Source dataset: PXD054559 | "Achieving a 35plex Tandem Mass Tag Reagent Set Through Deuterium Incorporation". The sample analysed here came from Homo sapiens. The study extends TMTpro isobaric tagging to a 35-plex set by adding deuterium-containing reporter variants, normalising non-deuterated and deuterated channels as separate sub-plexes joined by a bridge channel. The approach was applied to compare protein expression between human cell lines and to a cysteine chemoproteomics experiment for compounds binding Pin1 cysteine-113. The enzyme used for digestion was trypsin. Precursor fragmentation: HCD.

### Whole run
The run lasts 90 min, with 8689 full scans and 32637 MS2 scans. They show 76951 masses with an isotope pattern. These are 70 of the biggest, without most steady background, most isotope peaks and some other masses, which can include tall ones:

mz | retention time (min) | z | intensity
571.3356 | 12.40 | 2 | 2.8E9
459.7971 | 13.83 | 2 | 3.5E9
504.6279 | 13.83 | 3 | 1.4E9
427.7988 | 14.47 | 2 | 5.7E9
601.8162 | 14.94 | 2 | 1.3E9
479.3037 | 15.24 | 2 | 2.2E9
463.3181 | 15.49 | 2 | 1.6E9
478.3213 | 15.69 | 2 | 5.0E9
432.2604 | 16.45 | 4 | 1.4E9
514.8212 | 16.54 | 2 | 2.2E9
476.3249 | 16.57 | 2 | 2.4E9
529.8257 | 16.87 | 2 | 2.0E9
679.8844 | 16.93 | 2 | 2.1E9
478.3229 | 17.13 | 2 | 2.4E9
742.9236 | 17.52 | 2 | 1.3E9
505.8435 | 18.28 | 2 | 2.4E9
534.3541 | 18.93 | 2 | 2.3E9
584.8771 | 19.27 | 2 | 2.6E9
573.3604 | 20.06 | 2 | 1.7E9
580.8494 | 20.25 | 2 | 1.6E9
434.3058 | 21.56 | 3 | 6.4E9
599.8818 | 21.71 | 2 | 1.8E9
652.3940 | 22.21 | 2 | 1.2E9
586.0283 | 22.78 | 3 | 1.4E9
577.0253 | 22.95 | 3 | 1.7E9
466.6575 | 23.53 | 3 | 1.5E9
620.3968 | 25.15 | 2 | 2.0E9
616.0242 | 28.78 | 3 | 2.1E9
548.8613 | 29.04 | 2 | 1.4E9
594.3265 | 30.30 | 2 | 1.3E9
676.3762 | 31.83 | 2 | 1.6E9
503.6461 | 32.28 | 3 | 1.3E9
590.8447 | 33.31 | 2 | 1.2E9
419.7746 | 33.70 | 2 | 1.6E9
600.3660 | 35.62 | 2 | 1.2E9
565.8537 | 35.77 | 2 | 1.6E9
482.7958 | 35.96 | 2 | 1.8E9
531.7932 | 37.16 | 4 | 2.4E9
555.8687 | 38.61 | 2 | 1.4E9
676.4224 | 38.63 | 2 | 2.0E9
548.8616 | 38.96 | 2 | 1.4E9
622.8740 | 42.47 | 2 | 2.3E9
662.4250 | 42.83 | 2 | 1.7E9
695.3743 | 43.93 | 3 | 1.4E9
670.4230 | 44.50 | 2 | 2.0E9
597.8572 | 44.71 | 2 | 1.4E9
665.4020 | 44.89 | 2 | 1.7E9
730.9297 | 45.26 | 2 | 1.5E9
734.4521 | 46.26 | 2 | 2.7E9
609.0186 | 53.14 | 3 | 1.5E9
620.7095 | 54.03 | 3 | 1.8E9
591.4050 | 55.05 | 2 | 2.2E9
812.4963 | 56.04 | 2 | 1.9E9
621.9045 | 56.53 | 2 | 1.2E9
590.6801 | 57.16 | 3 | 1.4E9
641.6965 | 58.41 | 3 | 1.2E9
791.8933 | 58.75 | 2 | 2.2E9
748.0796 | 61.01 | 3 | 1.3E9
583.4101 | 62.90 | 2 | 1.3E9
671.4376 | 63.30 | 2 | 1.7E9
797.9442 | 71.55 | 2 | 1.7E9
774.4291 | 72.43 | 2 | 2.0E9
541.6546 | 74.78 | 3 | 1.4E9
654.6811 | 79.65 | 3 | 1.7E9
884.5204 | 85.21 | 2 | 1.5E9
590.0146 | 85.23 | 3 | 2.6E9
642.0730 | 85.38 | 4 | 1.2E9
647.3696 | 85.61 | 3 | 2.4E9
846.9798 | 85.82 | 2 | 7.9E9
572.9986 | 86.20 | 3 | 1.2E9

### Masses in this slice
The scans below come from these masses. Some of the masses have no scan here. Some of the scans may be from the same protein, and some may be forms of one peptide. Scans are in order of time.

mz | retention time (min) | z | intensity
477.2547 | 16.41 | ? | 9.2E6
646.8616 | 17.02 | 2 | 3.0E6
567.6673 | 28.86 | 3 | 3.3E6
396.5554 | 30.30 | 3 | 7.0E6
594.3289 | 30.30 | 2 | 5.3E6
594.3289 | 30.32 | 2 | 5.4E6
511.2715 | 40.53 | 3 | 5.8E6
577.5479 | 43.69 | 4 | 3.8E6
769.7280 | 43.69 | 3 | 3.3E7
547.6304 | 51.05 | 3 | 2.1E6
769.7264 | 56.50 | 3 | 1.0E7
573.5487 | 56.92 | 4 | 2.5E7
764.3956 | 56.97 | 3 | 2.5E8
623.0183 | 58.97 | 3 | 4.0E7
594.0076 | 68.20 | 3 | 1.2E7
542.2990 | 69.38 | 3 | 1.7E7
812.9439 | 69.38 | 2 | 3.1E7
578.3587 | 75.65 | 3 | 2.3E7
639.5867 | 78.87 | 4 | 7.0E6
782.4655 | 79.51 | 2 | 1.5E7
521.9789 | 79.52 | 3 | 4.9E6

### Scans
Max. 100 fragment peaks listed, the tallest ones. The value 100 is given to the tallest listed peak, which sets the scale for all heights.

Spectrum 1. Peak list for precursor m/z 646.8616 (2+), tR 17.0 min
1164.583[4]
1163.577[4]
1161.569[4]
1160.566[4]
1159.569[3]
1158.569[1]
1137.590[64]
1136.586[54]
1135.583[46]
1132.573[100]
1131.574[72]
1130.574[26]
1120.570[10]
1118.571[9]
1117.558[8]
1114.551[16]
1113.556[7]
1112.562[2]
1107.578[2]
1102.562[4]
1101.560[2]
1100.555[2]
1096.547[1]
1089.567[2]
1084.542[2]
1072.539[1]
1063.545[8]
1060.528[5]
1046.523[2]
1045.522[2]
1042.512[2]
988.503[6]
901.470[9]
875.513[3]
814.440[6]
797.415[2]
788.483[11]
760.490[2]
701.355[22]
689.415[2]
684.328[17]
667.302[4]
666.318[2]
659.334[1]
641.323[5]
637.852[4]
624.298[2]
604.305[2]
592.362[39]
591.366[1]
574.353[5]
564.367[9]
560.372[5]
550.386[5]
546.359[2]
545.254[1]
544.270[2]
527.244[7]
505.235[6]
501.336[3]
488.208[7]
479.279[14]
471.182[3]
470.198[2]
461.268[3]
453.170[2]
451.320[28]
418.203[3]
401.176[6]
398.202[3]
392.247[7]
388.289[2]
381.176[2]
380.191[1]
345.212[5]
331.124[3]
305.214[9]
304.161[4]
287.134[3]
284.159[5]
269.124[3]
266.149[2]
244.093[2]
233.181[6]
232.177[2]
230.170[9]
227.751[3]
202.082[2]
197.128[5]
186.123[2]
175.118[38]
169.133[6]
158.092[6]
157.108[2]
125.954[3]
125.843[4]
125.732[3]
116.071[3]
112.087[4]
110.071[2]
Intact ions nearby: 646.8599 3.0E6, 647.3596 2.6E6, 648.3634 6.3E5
Top candidate: [+304.2071]-SSLPVSNER
Estimated confidence: firm
Alternatives: none
From: Intermembrane lipid transfer protein VPS13D (VPS13D, Q5THJ4)
Assigned peaks:
112.087 R-NH3 immonium
157.108 y1-H2O
158.092 y1-NH3
175.118 y1
266.149 int. PVS-H2O
284.159 int. PVS
287.134 y2-NH3
304.161 y2
305.214 cleaved tag
331.124 int. SNE
392.247 b1
398.202 int. PVSN
401.176 y3-NH3
418.203 y3
461.268 b2-H2O
479.279 b2
488.208 y4-NH3
505.235 y4
527.244 int. PVSNE
564.367 a3
574.353 b3-H2O
592.362 b3
604.305 y5
637.852 prec-H2O^2+
684.328 y6-NH3
689.415 b4
701.355 y6
760.490 a5
788.483 b5
797.415 y7-NH3
814.440 y7
875.513 b6
901.470 y8
1101.560 b8-NH3

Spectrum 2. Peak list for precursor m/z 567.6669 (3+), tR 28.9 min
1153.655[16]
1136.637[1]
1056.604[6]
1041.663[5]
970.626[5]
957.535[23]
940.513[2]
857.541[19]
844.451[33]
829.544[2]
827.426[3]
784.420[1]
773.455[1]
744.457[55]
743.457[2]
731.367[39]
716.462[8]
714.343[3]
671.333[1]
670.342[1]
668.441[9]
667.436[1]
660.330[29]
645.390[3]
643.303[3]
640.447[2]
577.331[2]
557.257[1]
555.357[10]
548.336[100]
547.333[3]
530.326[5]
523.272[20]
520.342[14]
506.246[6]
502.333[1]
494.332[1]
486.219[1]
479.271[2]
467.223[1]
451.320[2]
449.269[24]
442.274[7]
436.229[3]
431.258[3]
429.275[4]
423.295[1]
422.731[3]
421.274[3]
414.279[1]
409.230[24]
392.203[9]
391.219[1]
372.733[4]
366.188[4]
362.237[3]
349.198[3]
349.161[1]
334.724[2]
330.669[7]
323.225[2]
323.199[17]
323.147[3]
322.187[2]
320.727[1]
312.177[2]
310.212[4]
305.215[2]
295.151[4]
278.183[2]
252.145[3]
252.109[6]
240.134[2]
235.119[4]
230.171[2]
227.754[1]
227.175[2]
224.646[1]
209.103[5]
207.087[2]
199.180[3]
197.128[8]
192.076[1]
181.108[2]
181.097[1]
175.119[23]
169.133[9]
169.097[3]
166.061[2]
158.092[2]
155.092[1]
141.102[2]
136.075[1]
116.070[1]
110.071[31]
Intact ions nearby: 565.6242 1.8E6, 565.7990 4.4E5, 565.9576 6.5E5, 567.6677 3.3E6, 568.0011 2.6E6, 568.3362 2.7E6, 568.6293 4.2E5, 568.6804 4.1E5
Top candidate: [+304.2071]-GSVPVLLAHNPHR
Estimated confidence: firm
Alternatives: none
From: Neutral alpha-glucosidase AB (GANAB, Q14697)
Assigned peaks:
110.071 H immonium
158.092 y1-NH3
169.133 int. VP-CO
175.119 y1
181.108 int. AH-CO
197.128 int. VP
199.180 int. LL-CO
209.103 int. AH
227.175 int. LL
235.119 int. PH
252.109 int. HN
295.151 y2-NH3
305.215 cleaved tag
310.212 int. PVL
312.177 y2
322.187 int. LAH
323.147 int. AHN
330.669 y5^2+
349.161 int. HNP
362.237 b1
366.188 y6^2+
391.219 y3-H2O
392.203 y3-NH3
409.230 y3
421.274 a2
422.731 y7^2+
423.295 int. PVLL
431.258 b2-H2O
436.229 int. LAHN
449.269 b2
479.271 y8^2+
486.219 int. HNPH
494.332 int. PVLLA
506.246 y4-NH3
520.342 a3
523.272 y4
530.326 b3-H2O
548.336 b3
577.331 y10^2+
643.303 y5-NH3
645.390 b4
660.330 y5
714.343 y6-NH3
716.462 a5
731.367 y6
744.457 b5
827.426 y7-NH3
829.544 a6
844.451 y7
857.541 b6
940.513 y8-NH3
957.535 y8
970.626 b7
1041.663 b8
1056.604 y9
1136.637 y10-NH3
1153.655 y10

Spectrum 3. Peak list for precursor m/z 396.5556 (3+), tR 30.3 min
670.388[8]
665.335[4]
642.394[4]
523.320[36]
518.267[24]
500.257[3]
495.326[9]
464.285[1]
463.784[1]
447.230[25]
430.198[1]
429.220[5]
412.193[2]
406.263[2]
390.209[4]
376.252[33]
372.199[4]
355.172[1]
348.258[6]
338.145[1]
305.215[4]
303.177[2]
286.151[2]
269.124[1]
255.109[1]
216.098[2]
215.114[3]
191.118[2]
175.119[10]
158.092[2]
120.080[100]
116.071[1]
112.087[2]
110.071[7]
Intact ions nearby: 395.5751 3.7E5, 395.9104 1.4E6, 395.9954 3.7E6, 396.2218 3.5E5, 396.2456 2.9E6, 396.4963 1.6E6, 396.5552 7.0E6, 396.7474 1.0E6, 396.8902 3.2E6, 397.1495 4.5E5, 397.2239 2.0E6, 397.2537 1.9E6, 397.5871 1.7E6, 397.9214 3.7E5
Top candidate: [+304.2071]-AFFAGSQR
Estimated confidence: firm
Alternatives: none
From: Neutral alpha-glucosidase AB (GANAB, Q14697)
Assigned peaks:
112.087 R-NH3 immonium
120.080 F immonium
158.092 y1-NH3
175.119 y1
215.114 y4-H2O^2+
216.098 int. SQ
286.151 y2-NH3
303.177 y2
305.215 cleaved tag
348.258 a1
372.199 y3-H2O
376.252 b1
390.209 y3
429.220 y4-H2O
447.230 y4
495.326 a2
500.257 y5-H2O
518.267 y5
523.320 b2
642.394 a3
665.335 y6
670.388 b3

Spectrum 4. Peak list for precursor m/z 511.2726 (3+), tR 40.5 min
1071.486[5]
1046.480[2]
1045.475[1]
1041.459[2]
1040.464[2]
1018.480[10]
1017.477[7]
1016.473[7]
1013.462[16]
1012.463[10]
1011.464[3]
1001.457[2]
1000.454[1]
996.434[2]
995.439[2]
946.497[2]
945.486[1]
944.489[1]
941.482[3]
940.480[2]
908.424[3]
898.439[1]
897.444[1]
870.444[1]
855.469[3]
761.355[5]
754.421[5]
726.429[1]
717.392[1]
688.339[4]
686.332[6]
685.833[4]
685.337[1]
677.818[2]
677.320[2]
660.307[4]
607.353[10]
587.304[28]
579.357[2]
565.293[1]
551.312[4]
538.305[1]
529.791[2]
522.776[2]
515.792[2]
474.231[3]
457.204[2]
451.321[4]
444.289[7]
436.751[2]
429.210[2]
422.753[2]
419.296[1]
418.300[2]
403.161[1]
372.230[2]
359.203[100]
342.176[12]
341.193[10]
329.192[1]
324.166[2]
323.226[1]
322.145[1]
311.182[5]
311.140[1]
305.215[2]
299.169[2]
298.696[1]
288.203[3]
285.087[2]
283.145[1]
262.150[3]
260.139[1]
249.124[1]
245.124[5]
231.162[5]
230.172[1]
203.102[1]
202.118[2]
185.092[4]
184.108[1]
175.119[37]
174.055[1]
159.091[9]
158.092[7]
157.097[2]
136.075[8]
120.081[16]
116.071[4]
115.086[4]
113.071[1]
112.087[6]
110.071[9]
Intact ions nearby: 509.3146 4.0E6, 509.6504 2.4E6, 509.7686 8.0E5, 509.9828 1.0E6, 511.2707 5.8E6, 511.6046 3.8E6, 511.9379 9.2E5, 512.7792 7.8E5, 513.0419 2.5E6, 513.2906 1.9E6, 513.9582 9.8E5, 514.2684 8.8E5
Top candidate: [+304.2071]-RYFTWDPSR
Estimated confidence: firm
Alternatives: none
From: Neutral alpha-glucosidase AB (GANAB, Q14697)
Assigned peaks:
112.087 R-NH3 immonium
120.081 F immonium
136.075 Y immonium
157.097 int. PS-CO
158.092 y1-NH3
159.091 W immonium
175.119 y1
185.092 int. PS
231.162 b1^2+
245.124 y2-NH3
249.124 int. FT
262.150 y2
283.145 int. YF-CO
305.215 cleaved tag
311.140 int. YF
322.145 y5-NH3^2+
341.193 y3-H2O
342.176 y3-NH3
359.203 y3
403.161 int. TWD
436.751 b4^2+
457.204 y4-NH3
474.231 y4
529.791 b5^2+
587.304 b6^2+
607.353 b2-NH3
660.307 y5
754.421 b3-NH3
761.355 y6
855.469 b4-NH3
908.424 y7
1071.486 y8

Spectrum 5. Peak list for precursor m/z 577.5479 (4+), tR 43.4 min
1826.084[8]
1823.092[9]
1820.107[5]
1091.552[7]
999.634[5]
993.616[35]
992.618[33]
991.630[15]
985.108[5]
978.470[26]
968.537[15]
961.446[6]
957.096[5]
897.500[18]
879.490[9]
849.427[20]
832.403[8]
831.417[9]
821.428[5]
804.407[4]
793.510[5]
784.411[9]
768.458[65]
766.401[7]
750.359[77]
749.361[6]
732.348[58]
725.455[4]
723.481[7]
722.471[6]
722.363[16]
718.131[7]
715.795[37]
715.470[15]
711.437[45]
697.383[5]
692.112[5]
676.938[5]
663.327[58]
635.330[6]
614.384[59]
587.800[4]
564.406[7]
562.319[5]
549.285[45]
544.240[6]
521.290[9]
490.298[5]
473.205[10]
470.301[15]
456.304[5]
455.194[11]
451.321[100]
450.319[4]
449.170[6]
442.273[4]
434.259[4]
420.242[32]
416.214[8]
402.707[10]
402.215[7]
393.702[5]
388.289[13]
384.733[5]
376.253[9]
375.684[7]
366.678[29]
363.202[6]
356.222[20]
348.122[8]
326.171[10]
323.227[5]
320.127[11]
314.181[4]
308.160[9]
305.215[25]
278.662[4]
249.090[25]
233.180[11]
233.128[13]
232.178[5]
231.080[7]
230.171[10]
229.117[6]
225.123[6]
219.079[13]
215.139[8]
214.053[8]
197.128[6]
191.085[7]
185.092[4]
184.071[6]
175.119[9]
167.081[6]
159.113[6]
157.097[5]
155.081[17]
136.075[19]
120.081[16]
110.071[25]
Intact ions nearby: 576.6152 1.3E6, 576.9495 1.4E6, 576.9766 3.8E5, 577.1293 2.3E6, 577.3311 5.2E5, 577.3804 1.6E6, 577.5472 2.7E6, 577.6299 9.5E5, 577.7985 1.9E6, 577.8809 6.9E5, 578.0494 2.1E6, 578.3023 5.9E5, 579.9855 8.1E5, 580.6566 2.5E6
Top candidate: [+304.2071]-DENSVELTM[+15.9949]AEGPYK[+304.2071]
Estimated confidence: firm
Alternatives: none
From: Neutral alpha-glucosidase AB (GANAB, Q14697)
Assigned peaks:
136.075 Y immonium
155.081 int. GP
191.085 int. M[+15.9949]A-CO
197.128 int. LT-H2O
215.139 int. LT
219.079 int. M[+15.9949]A
229.117 int. VE
231.080 int. TM[+15.9949]-H2O
249.090 int. TM[+15.9949]
305.215 cleaved tag
320.127 int. TM[+15.9949]A
348.122 int. M[+15.9949]AE
356.222 y3^2+
384.733 y4^2+
420.242 b1
449.170 int. TM[+15.9949]AE
451.321 y1
521.290 a2
549.285 b2
614.384 y2
635.330 a3
663.327 b3
711.437 y3
722.363 a4
732.348 b4-H2O
750.359 b4
768.458 y4
821.428 a5
831.417 b5-H2O
832.403 b5-NH3
849.427 b5
879.490 y5-H2O
897.500 y5
961.446 b6-NH3
968.537 y6
978.470 b6
1091.552 b7

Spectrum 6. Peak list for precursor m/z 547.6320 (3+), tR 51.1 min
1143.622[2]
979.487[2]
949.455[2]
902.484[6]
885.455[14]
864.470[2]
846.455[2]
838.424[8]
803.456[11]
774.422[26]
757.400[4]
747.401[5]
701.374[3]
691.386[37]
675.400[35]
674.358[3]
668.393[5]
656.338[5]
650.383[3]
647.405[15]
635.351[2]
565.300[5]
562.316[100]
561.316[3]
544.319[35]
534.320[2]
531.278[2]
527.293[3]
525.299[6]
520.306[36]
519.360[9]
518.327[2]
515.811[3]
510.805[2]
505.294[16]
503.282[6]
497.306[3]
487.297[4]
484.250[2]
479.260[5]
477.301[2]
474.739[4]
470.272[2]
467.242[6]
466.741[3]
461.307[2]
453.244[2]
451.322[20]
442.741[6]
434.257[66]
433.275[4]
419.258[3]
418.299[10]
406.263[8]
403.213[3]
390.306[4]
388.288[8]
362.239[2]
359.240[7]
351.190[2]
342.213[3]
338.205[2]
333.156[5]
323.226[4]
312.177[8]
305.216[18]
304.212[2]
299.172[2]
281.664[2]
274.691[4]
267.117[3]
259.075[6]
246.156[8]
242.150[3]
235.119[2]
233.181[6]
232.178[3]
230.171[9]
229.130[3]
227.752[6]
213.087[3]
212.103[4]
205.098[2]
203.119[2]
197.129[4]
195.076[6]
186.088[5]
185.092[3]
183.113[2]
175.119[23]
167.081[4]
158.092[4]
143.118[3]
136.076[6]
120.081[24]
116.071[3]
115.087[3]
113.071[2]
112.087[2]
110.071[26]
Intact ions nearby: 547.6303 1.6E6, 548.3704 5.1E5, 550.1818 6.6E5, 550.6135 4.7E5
Top candidate: [+304.2071]-EAGLQM[+15.9949]FGQLAR
Estimated confidence: firm
Alternatives: none
From: Ubiquitin conjugation factor E4 A (UBE4A, Q14139)
Assigned peaks:
112.087 R-NH3 immonium
120.081 F immonium
158.092 y1-NH3
175.119 y1
186.088 int. GQ
205.098 int. FG
229.130 y2-NH3
242.150 int. LQ
246.156 y2
299.172 int. GLQ
305.216 cleaved tag
333.156 int. FGQ
342.213 y3-NH3
359.240 y3
403.213 y11^3+
406.263 a1
434.257 b1
470.272 y4-NH3
477.301 a2
487.297 y4
505.294 b2
527.293 y5-NH3
534.320 a3
544.319 y5
562.316 b3
647.405 a4
674.358 y6-NH3
675.400 b4
691.386 y6
774.422 y7-CH4SO
803.456 b5
838.424 y7
902.484 y8-CH4SO
949.455 y8-NH3
1143.622 y11-CH4SO

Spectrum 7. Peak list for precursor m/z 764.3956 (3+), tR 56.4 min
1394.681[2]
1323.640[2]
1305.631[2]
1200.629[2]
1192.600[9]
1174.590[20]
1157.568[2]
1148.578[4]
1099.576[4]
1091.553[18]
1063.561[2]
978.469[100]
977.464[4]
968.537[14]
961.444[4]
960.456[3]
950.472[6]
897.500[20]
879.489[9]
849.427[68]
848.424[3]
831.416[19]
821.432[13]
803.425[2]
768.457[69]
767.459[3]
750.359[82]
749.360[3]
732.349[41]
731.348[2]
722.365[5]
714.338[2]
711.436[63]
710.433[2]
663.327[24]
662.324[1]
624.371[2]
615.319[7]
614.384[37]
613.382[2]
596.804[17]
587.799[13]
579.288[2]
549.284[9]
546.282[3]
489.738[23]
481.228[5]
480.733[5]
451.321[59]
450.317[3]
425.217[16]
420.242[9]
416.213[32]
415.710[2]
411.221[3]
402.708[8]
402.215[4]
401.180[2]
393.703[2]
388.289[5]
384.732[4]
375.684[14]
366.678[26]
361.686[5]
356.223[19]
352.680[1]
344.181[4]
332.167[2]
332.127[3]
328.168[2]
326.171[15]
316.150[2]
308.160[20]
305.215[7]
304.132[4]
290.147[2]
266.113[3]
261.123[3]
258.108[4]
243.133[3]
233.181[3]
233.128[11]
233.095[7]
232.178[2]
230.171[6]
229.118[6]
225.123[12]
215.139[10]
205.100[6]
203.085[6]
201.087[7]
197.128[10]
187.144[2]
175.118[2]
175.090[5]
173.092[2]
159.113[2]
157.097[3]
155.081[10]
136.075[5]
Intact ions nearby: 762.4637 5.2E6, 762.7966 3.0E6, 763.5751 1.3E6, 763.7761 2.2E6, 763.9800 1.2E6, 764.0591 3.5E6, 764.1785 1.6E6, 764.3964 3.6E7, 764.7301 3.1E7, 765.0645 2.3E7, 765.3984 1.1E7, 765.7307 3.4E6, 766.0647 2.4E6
Compared with scan 5, the neutral mass is about 16.00 Da lighter. Shared peaks include that scan's y1, y2, y3, y3^2+, y4, y4^2+, y5 and y6.
Top candidate: [+304.2071]-DENSVELTMAEGPYK[+304.2071]
Estimated confidence: firm
Alternatives: none
From: Neutral alpha-glucosidase AB (GANAB, Q14697)
Assigned peaks:
136.075 Y immonium
155.081 int. GP
173.092 int. AE-CO
175.090 int. MA-CO
187.144 int. LT-CO
197.128 int. LT-H2O
201.087 int. AE
203.085 int. MA
205.100 int. TM-CO
215.139 int. LT
225.123 int. EL-H2O
229.118 int. VE
233.095 int. TM
233.128 int. PY-CO
243.133 int. EL
258.108 int. AEG
261.123 int. PY
304.132 int. TMA
305.215 cleaved tag
316.150 int. SVE
326.171 int. ELT-H2O
332.127 int. MAE
344.181 int. ELT
356.223 y3^2+
384.732 y4^2+
420.242 b1
451.321 y1
549.284 b2
614.384 y2
663.327 b3
711.436 y3
722.365 a4
732.349 b4-H2O
750.359 b4
768.457 y4
821.432 a5
831.416 b5-H2O
849.427 b5
879.489 y5-H2O
897.500 y5
950.472 a6
960.456 b6-H2O
961.444 b6-NH3
968.537 y6
978.469 b6
1063.561 a7
1091.553 b7
1099.576 y7
1174.590 b8-H2O
1192.600 b8
1200.629 y8
1305.631 b9-H2O
1323.640 b9
1394.681 b10

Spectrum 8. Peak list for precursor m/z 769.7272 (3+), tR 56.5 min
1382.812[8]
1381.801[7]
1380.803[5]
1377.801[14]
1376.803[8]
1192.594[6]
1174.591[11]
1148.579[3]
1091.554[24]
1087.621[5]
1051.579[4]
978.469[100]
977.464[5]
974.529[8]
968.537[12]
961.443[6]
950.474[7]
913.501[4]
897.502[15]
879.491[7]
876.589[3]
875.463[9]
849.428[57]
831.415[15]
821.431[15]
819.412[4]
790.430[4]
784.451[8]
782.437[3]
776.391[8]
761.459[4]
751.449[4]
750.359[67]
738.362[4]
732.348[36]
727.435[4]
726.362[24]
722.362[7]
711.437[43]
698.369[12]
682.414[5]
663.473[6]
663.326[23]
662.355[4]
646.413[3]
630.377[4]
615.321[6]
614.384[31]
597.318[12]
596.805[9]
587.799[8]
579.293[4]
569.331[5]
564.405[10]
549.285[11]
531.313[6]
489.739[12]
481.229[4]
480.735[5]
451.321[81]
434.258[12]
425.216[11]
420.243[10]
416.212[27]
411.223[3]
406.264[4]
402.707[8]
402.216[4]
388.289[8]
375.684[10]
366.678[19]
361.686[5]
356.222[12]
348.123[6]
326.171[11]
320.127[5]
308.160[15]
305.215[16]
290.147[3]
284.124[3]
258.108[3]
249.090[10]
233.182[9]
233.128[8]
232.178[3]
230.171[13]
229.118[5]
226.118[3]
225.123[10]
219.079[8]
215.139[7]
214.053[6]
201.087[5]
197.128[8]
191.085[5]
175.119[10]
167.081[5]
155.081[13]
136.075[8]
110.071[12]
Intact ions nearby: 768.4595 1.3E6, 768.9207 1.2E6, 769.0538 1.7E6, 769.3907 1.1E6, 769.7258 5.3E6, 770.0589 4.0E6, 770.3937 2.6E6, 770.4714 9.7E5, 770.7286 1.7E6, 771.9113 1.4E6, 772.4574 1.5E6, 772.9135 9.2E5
Same neutral mass as scan 5, at another charge, but 13 min later. Recurring here: that scan's b6, b7, y1, y2, y3, y3^2+, y5 and y6.
Top candidate: [+304.2071]-DENSVELTM[+15.9949]AEGPYK[+304.2071]
Estimated confidence: firm
Alternatives: none
From: Neutral alpha-glucosidase AB (GANAB, Q14697)
Assigned peaks:
136.075 Y immonium
155.081 int. GP
191.085 int. M[+15.9949]A-CO
197.128 int. LT-H2O
201.087 int. AE
215.139 int. LT
219.079 int. M[+15.9949]A
229.118 int. VE
249.090 int. TM[+15.9949]
258.108 int. AEG
284.124 int. EGP
305.215 cleaved tag
320.127 int. TM[+15.9949]A
348.123 int. M[+15.9949]AE
356.222 y3^2+
420.243 b1
451.321 y1
549.285 b2
614.384 y2
663.326 b3
711.437 y3
722.362 a4
732.348 b4-H2O
750.359 b4
821.431 a5
831.415 b5-H2O
849.428 b5
879.491 y5-H2O
897.502 y5
950.474 a6
961.443 b6-NH3
968.537 y6
978.469 b6
1051.579 y7-CH4SO
1091.554 b7
1174.591 b8-H2O
1192.594 b8

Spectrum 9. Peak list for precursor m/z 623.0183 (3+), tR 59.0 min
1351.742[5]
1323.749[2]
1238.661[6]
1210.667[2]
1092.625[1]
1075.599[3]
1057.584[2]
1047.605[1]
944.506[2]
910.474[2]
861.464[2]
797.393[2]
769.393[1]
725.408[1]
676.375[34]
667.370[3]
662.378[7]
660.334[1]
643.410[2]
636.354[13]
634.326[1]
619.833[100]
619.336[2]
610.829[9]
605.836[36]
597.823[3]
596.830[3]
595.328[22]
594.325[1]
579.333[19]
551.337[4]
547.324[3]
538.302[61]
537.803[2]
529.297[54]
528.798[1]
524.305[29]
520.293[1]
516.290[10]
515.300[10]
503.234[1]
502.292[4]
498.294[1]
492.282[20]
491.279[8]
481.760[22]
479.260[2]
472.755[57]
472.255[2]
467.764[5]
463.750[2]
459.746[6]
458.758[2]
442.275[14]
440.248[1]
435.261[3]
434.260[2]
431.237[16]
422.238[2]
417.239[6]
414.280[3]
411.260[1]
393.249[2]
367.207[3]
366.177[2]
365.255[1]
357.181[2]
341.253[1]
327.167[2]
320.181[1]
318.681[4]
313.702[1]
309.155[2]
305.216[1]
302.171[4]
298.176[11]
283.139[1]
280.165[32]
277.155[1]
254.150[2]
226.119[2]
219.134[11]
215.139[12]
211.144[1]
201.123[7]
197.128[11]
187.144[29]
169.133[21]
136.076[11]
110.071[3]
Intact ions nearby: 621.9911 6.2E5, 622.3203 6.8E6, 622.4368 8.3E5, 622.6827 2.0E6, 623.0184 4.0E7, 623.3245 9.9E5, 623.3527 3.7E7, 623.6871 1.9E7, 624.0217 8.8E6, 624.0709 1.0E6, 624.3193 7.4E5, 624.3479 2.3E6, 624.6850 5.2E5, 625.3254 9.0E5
Top candidate: [+304.2071]-HHGPQTLYLPVTLS
Estimated confidence: firm
Alternatives: none
From: Neutral alpha-glucosidase AB (GANAB, Q14697)
Assigned peaks:
110.071 H immonium
136.076 Y immonium
169.133 int. PV-CO
187.144 int. TL-CO
197.128 int. PV
201.123 y2-H2O
211.144 int. LP
215.139 int. TL
219.134 y2
226.119 int. PQ
277.155 int. LY
280.165 int. PVT-H2O
283.139 int. GPQ
298.176 int. PVT
302.171 y3-H2O
305.216 cleaved tag
309.155 int. PQT-H2O
318.681 b3^2+
320.181 y3
327.167 int. PQT
367.207 b4^2+
411.260 int. LPVT
414.280 a1
431.237 b5^2+
440.248 int. PQTL
442.275 b1
472.755 b6-H2O^2+
481.760 b6^2+
498.294 y5-H2O
529.297 b7-H2O^2+
538.302 b7^2+
551.337 a2
579.333 b2
610.829 b8-H2O^2+
619.833 b8^2+
636.354 b3
667.370 b9-H2O^2+
676.375 b9^2+
861.464 b5
944.506 b6-H2O
1047.605 a7
1057.584 b7-H2O
1075.599 b7
1210.667 a8
1238.661 b8
1323.749 a9
1351.742 b9

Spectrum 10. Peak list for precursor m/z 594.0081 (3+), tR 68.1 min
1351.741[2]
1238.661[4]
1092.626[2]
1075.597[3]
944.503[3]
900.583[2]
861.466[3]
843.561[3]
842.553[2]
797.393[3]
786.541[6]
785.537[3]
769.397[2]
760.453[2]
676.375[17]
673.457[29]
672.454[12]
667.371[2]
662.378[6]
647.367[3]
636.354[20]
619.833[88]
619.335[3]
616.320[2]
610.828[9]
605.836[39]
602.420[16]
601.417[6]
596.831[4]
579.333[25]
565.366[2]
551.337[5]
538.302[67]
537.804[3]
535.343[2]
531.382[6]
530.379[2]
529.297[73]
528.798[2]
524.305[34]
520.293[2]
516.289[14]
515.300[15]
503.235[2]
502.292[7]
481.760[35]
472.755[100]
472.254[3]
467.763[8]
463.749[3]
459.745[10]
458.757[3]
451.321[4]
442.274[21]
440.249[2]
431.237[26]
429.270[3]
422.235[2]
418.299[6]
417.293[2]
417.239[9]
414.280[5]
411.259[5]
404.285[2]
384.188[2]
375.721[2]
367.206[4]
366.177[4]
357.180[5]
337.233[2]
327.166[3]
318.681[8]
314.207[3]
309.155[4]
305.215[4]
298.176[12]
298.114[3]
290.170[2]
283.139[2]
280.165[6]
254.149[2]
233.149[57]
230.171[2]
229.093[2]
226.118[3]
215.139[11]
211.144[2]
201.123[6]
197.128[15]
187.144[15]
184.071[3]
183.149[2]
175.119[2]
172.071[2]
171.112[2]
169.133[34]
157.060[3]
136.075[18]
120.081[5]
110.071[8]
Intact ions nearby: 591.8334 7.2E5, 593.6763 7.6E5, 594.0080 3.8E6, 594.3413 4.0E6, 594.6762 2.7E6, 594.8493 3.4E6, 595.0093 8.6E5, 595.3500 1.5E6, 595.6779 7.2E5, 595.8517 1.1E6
Against scan 9, this peptide measures about 87.03 Da lighter. Shared peaks include that scan's b5^2+, b6^2+, b7, b7^2+, b8, b8^2+, b9 and b9^2+. Moved by the same mass: scan 9's y3 to 233.149 (y2 here).
Top candidate: [+304.2071]-HHGPQTLYLPVTL
Estimated confidence: firm
Alternatives: none
From: Neutral alpha-glucosidase AB (GANAB, Q14697)
Assigned peaks:
110.071 H immonium
136.075 Y immonium
169.133 int. PV-CO
183.149 int. LP-CO
197.128 int. PV
201.123 int. VT
211.144 int. LP
215.139 y2-H2O
226.118 int. PQ
233.149 y2
280.165 int. PVT-H2O
283.139 int. GPQ
290.170 b2^2+
298.176 int. PVT
305.215 cleaved tag
309.155 int. PQT-H2O
314.207 y3-H2O
318.681 b3^2+
327.166 int. PQT
367.206 b4^2+
384.188 int. GPQT
411.259 y4-H2O
414.280 a1
422.235 b5-H2O^2+
429.270 y4
431.237 b5^2+
440.249 int. PQTL
442.274 b1
472.755 b6-H2O^2+
481.760 b6^2+
529.297 b7-H2O^2+
538.302 b7^2+
551.337 a2
579.333 b2
610.828 b8-H2O^2+
619.833 b8^2+
636.354 b3
667.371 b9-H2O^2+
676.375 b9^2+
861.466 b5
944.503 b6-H2O
1075.597 b7
1238.661 b8
1351.741 b9

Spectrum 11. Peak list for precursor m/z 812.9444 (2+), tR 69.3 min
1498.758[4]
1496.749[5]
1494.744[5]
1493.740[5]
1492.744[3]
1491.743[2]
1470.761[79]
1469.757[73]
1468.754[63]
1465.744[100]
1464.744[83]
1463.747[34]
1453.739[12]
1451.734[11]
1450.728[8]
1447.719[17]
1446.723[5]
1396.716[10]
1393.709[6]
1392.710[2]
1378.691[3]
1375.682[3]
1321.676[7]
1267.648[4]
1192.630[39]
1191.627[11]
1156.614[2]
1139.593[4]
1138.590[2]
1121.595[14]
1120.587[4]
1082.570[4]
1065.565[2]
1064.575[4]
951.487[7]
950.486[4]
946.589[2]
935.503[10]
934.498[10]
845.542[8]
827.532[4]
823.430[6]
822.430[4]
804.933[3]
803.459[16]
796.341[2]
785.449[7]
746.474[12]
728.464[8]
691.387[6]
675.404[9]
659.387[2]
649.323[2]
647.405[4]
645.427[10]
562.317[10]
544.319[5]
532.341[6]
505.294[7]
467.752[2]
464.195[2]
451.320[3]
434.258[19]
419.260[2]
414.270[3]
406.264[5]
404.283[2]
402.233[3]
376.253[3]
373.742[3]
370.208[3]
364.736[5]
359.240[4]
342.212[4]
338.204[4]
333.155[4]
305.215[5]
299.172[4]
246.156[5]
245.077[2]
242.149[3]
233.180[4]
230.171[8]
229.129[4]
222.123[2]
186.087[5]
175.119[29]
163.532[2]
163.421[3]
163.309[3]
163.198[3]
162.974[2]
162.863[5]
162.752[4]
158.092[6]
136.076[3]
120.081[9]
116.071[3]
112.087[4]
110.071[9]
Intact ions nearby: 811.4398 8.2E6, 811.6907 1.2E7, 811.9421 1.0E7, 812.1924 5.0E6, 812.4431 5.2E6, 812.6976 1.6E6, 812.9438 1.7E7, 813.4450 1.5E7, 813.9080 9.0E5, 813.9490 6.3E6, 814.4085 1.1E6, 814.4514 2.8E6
Compared with scan 6, this peptide measures about 16.00 Da lighter. Shared peaks include scan 6's b3, b4, b5, y1, y2, y3, y5 and y6. Moved by the same mass: scan 6's y7 to 822.430.
Top candidate: [+304.2071]-EAGLQMFGQLAR
Estimated confidence: firm
Alternatives: none
From: Ubiquitin conjugation factor E4 A (UBE4A, Q14139)
Assigned peaks:
112.087 R-NH3 immonium
120.081 F immonium
158.092 y1-NH3
175.119 y1
229.129 y2-NH3
246.156 y2
305.215 cleaved tag
342.212 y3-NH3
359.240 y3
406.264 a1
434.258 b1
505.294 b2
544.319 y5
562.317 b3
647.405 a4
675.404 b4
691.387 y6
785.449 b5-H2O
803.459 b5
822.430 y7
934.498 b6
935.503 b6 M+1
950.486 y8
1120.587 y10
1138.590 b8
1191.627 y11

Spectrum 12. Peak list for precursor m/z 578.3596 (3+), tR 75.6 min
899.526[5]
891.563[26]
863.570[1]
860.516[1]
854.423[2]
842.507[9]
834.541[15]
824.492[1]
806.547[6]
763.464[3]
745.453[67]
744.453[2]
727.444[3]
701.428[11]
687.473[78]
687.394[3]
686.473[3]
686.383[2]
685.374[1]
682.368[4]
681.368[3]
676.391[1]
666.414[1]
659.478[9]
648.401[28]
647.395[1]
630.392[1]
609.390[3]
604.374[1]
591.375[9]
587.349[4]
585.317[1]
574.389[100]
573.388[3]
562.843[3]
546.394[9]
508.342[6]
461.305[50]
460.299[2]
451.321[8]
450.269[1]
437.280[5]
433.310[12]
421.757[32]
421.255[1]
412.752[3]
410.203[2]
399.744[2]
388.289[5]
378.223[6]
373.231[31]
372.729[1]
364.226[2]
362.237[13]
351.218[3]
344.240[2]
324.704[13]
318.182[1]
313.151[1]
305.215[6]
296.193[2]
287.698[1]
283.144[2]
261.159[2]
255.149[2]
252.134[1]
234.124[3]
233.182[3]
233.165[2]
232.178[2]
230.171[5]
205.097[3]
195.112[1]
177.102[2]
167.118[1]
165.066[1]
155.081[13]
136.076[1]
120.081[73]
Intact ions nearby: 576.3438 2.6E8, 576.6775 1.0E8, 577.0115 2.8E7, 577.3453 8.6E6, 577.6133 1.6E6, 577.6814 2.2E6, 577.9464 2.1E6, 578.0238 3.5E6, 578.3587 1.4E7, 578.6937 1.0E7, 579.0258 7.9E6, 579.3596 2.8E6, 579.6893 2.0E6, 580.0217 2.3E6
Top candidate: not identified

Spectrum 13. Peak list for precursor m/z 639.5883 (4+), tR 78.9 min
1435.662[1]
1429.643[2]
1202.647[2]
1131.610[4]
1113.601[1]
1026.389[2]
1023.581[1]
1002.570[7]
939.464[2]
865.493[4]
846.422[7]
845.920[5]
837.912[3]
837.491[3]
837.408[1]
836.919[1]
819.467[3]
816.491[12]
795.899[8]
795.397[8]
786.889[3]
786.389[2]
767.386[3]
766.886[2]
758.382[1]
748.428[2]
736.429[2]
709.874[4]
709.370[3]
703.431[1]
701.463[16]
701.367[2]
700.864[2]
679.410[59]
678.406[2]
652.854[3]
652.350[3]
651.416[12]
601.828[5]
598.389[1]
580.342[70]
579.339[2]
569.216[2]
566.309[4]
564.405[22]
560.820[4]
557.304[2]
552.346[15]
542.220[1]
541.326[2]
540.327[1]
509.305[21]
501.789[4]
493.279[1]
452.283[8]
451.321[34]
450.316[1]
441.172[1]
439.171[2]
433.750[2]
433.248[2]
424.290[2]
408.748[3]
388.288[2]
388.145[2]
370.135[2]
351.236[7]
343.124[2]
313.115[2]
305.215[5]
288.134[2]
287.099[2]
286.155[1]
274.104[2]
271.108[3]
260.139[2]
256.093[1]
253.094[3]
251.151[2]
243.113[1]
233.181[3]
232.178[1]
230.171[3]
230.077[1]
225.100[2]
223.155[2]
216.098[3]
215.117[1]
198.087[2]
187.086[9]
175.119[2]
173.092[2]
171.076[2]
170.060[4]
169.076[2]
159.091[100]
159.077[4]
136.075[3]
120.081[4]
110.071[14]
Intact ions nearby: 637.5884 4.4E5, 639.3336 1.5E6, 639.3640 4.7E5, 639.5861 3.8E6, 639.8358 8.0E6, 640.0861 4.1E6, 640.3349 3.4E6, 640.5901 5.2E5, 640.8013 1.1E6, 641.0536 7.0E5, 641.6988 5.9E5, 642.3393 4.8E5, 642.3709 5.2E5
Top candidate: [+304.2071]-FGAVWTGDNTAEWDHLK[+304.2071]
Estimated confidence: firm
Alternatives: none
From: Neutral alpha-glucosidase AB (GANAB, Q14697)
Assigned peaks:
110.071 H immonium
120.081 F immonium
159.077 int. TG
159.091 W immonium
173.092 int. TA
198.087 int. NT-H2O
216.098 int. NT
223.155 int. HL-CO
225.100 int. DH-CO
230.077 int. DN
251.151 int. HL
253.094 int. DH
256.093 int. TGD-H2O
260.139 int. WT-CO
274.104 int. TGD
286.155 int. VW
287.099 int. GDN
288.134 int. WT
305.215 cleaved tag
351.236 y3^2+
388.145 int. TGDN
408.748 y4^2+
424.290 a1
439.171 int. WDH
451.321 y1
452.283 b1
493.279 y5-NH3^2+
501.789 y5^2+
509.305 b2
552.346 a3
557.304 y6-H2O^2+
564.405 y2
566.309 y6^2+
580.342 b3
601.828 y7^2+
651.416 a4
652.350 y8^2+
652.854 y8^2+ M+1
679.410 b4
700.864 y9-NH3^2+
701.367 y9-NH3^2+ M+1
701.463 y3
709.370 y9^2+
709.874 y9^2+ M+1
766.886 y10^2+
767.386 y10^2+ M+1
786.389 y11-H2O^2+
786.889 y11-NH3^2+
795.397 y11^2+
795.899 y11^2+ M+1
816.491 y4
836.919 y12-H2O^2+
837.408 y12-NH3^2+
837.491 a5
845.920 y12^2+
846.422 y12^2+ M+1
865.493 b5
1002.570 y5
1113.601 y6-H2O
1131.610 y6
1202.647 y7

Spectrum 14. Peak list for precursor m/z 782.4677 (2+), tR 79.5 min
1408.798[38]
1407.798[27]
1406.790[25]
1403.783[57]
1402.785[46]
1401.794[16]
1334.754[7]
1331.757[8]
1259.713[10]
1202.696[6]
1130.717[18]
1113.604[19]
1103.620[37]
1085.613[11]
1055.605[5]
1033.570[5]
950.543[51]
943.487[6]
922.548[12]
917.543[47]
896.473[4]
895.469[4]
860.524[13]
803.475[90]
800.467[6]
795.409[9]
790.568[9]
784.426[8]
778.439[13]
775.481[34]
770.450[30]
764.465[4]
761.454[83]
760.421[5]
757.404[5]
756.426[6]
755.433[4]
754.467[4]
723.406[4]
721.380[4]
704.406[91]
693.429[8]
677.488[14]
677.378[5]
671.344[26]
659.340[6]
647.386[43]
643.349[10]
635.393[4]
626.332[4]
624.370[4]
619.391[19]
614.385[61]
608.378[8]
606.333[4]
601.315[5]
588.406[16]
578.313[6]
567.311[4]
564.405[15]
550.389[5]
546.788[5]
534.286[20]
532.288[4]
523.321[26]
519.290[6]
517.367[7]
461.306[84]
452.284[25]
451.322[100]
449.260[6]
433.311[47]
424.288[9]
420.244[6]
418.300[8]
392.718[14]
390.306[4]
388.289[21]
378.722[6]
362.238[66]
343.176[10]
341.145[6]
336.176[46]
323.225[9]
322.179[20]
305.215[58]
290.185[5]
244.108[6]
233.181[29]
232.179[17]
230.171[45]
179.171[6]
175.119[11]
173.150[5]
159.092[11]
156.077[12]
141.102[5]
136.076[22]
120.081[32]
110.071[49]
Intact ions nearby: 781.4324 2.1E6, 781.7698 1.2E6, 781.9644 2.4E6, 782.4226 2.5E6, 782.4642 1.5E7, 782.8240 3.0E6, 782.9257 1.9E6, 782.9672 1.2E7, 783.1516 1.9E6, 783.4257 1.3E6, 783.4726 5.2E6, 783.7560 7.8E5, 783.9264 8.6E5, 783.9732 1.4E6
Top candidate: [+304.2071]-GVWGVFYK[+304.2071]
Estimated confidence: good
Alternatives: none
From: Protein kish-B (TMEM167B, Q9NRX6)
Assigned peaks:
120.081 F immonium
136.076 Y immonium
159.092 W immonium
244.108 int. WG
305.215 cleaved tag
343.176 int. VWG
362.238 b1
433.311 a2
451.322 y1
461.306 b2
614.385 y2
619.391 a3
647.386 b3
704.406 b4
761.454 y3
775.481 a5
803.475 b5
860.524 y4
917.543 y5
922.548 a6
950.543 b6
1085.613 a7
1103.620 y6
1113.604 b7
1202.696 y7

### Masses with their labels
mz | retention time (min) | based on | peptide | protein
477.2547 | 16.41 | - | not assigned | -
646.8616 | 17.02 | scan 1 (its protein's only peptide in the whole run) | [+304.2071]-SSLPVSNER | VPS13D (rests on one peptide)
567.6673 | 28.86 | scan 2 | [+304.2071]-GSVPVLLAHNPHR | GANAB
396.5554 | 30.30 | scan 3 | [+304.2071]-AFFAGSQR | GANAB
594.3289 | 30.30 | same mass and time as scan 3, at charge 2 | [+304.2071]-AFFAGSQR | GANAB
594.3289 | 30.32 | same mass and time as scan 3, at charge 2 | [+304.2071]-AFFAGSQR | GANAB
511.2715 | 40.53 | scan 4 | [+304.2071]-RYFTWDPSR | GANAB
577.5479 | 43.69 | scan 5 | [+304.2071]-DENSVELTM[+15.9949]AEGPYK[+304.2071] | GANAB
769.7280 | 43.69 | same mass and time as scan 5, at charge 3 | [+304.2071]-DENSVELTM[+15.9949]AEGPYK[+304.2071] | GANAB
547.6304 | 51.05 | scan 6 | [+304.2071]-EAGLQM[+15.9949]FGQLAR | UBE4A
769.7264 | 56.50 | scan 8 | [+304.2071]-DENSVELTM[+15.9949]AEGPYK[+304.2071] | GANAB
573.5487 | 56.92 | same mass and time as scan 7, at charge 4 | [+304.2071]-DENSVELTMAEGPYK[+304.2071] | GANAB
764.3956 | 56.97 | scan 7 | [+304.2071]-DENSVELTMAEGPYK[+304.2071] | GANAB
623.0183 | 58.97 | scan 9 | [+304.2071]-HHGPQTLYLPVTLS | GANAB
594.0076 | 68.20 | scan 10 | [+304.2071]-HHGPQTLYLPVTL | GANAB
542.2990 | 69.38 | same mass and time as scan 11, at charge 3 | [+304.2071]-EAGLQMFGQLAR | UBE4A
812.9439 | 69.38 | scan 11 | [+304.2071]-EAGLQMFGQLAR | UBE4A
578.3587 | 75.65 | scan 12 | not assigned | -
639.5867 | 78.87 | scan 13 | [+304.2071]-FGAVWTGDNTAEWDHLK[+304.2071] | GANAB
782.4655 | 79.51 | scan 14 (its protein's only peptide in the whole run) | [+304.2071]-GVWGVFYK[+304.2071] | TMEM167B (rests on one peptide)
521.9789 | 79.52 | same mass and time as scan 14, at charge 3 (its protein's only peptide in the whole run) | [+304.2071]-GVWGVFYK[+304.2071] | TMEM167B (rests on one peptide)

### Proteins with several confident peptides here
- Scans 2, 3, 4, 5, 7, 8, 9, 10 and 13: 7 peptides of Neutral alpha-glucosidase AB (GANAB, Q14697). These scans cover residues 134-148, 297-309, 437-445, 603-627 and 785-798 of its 944 residues.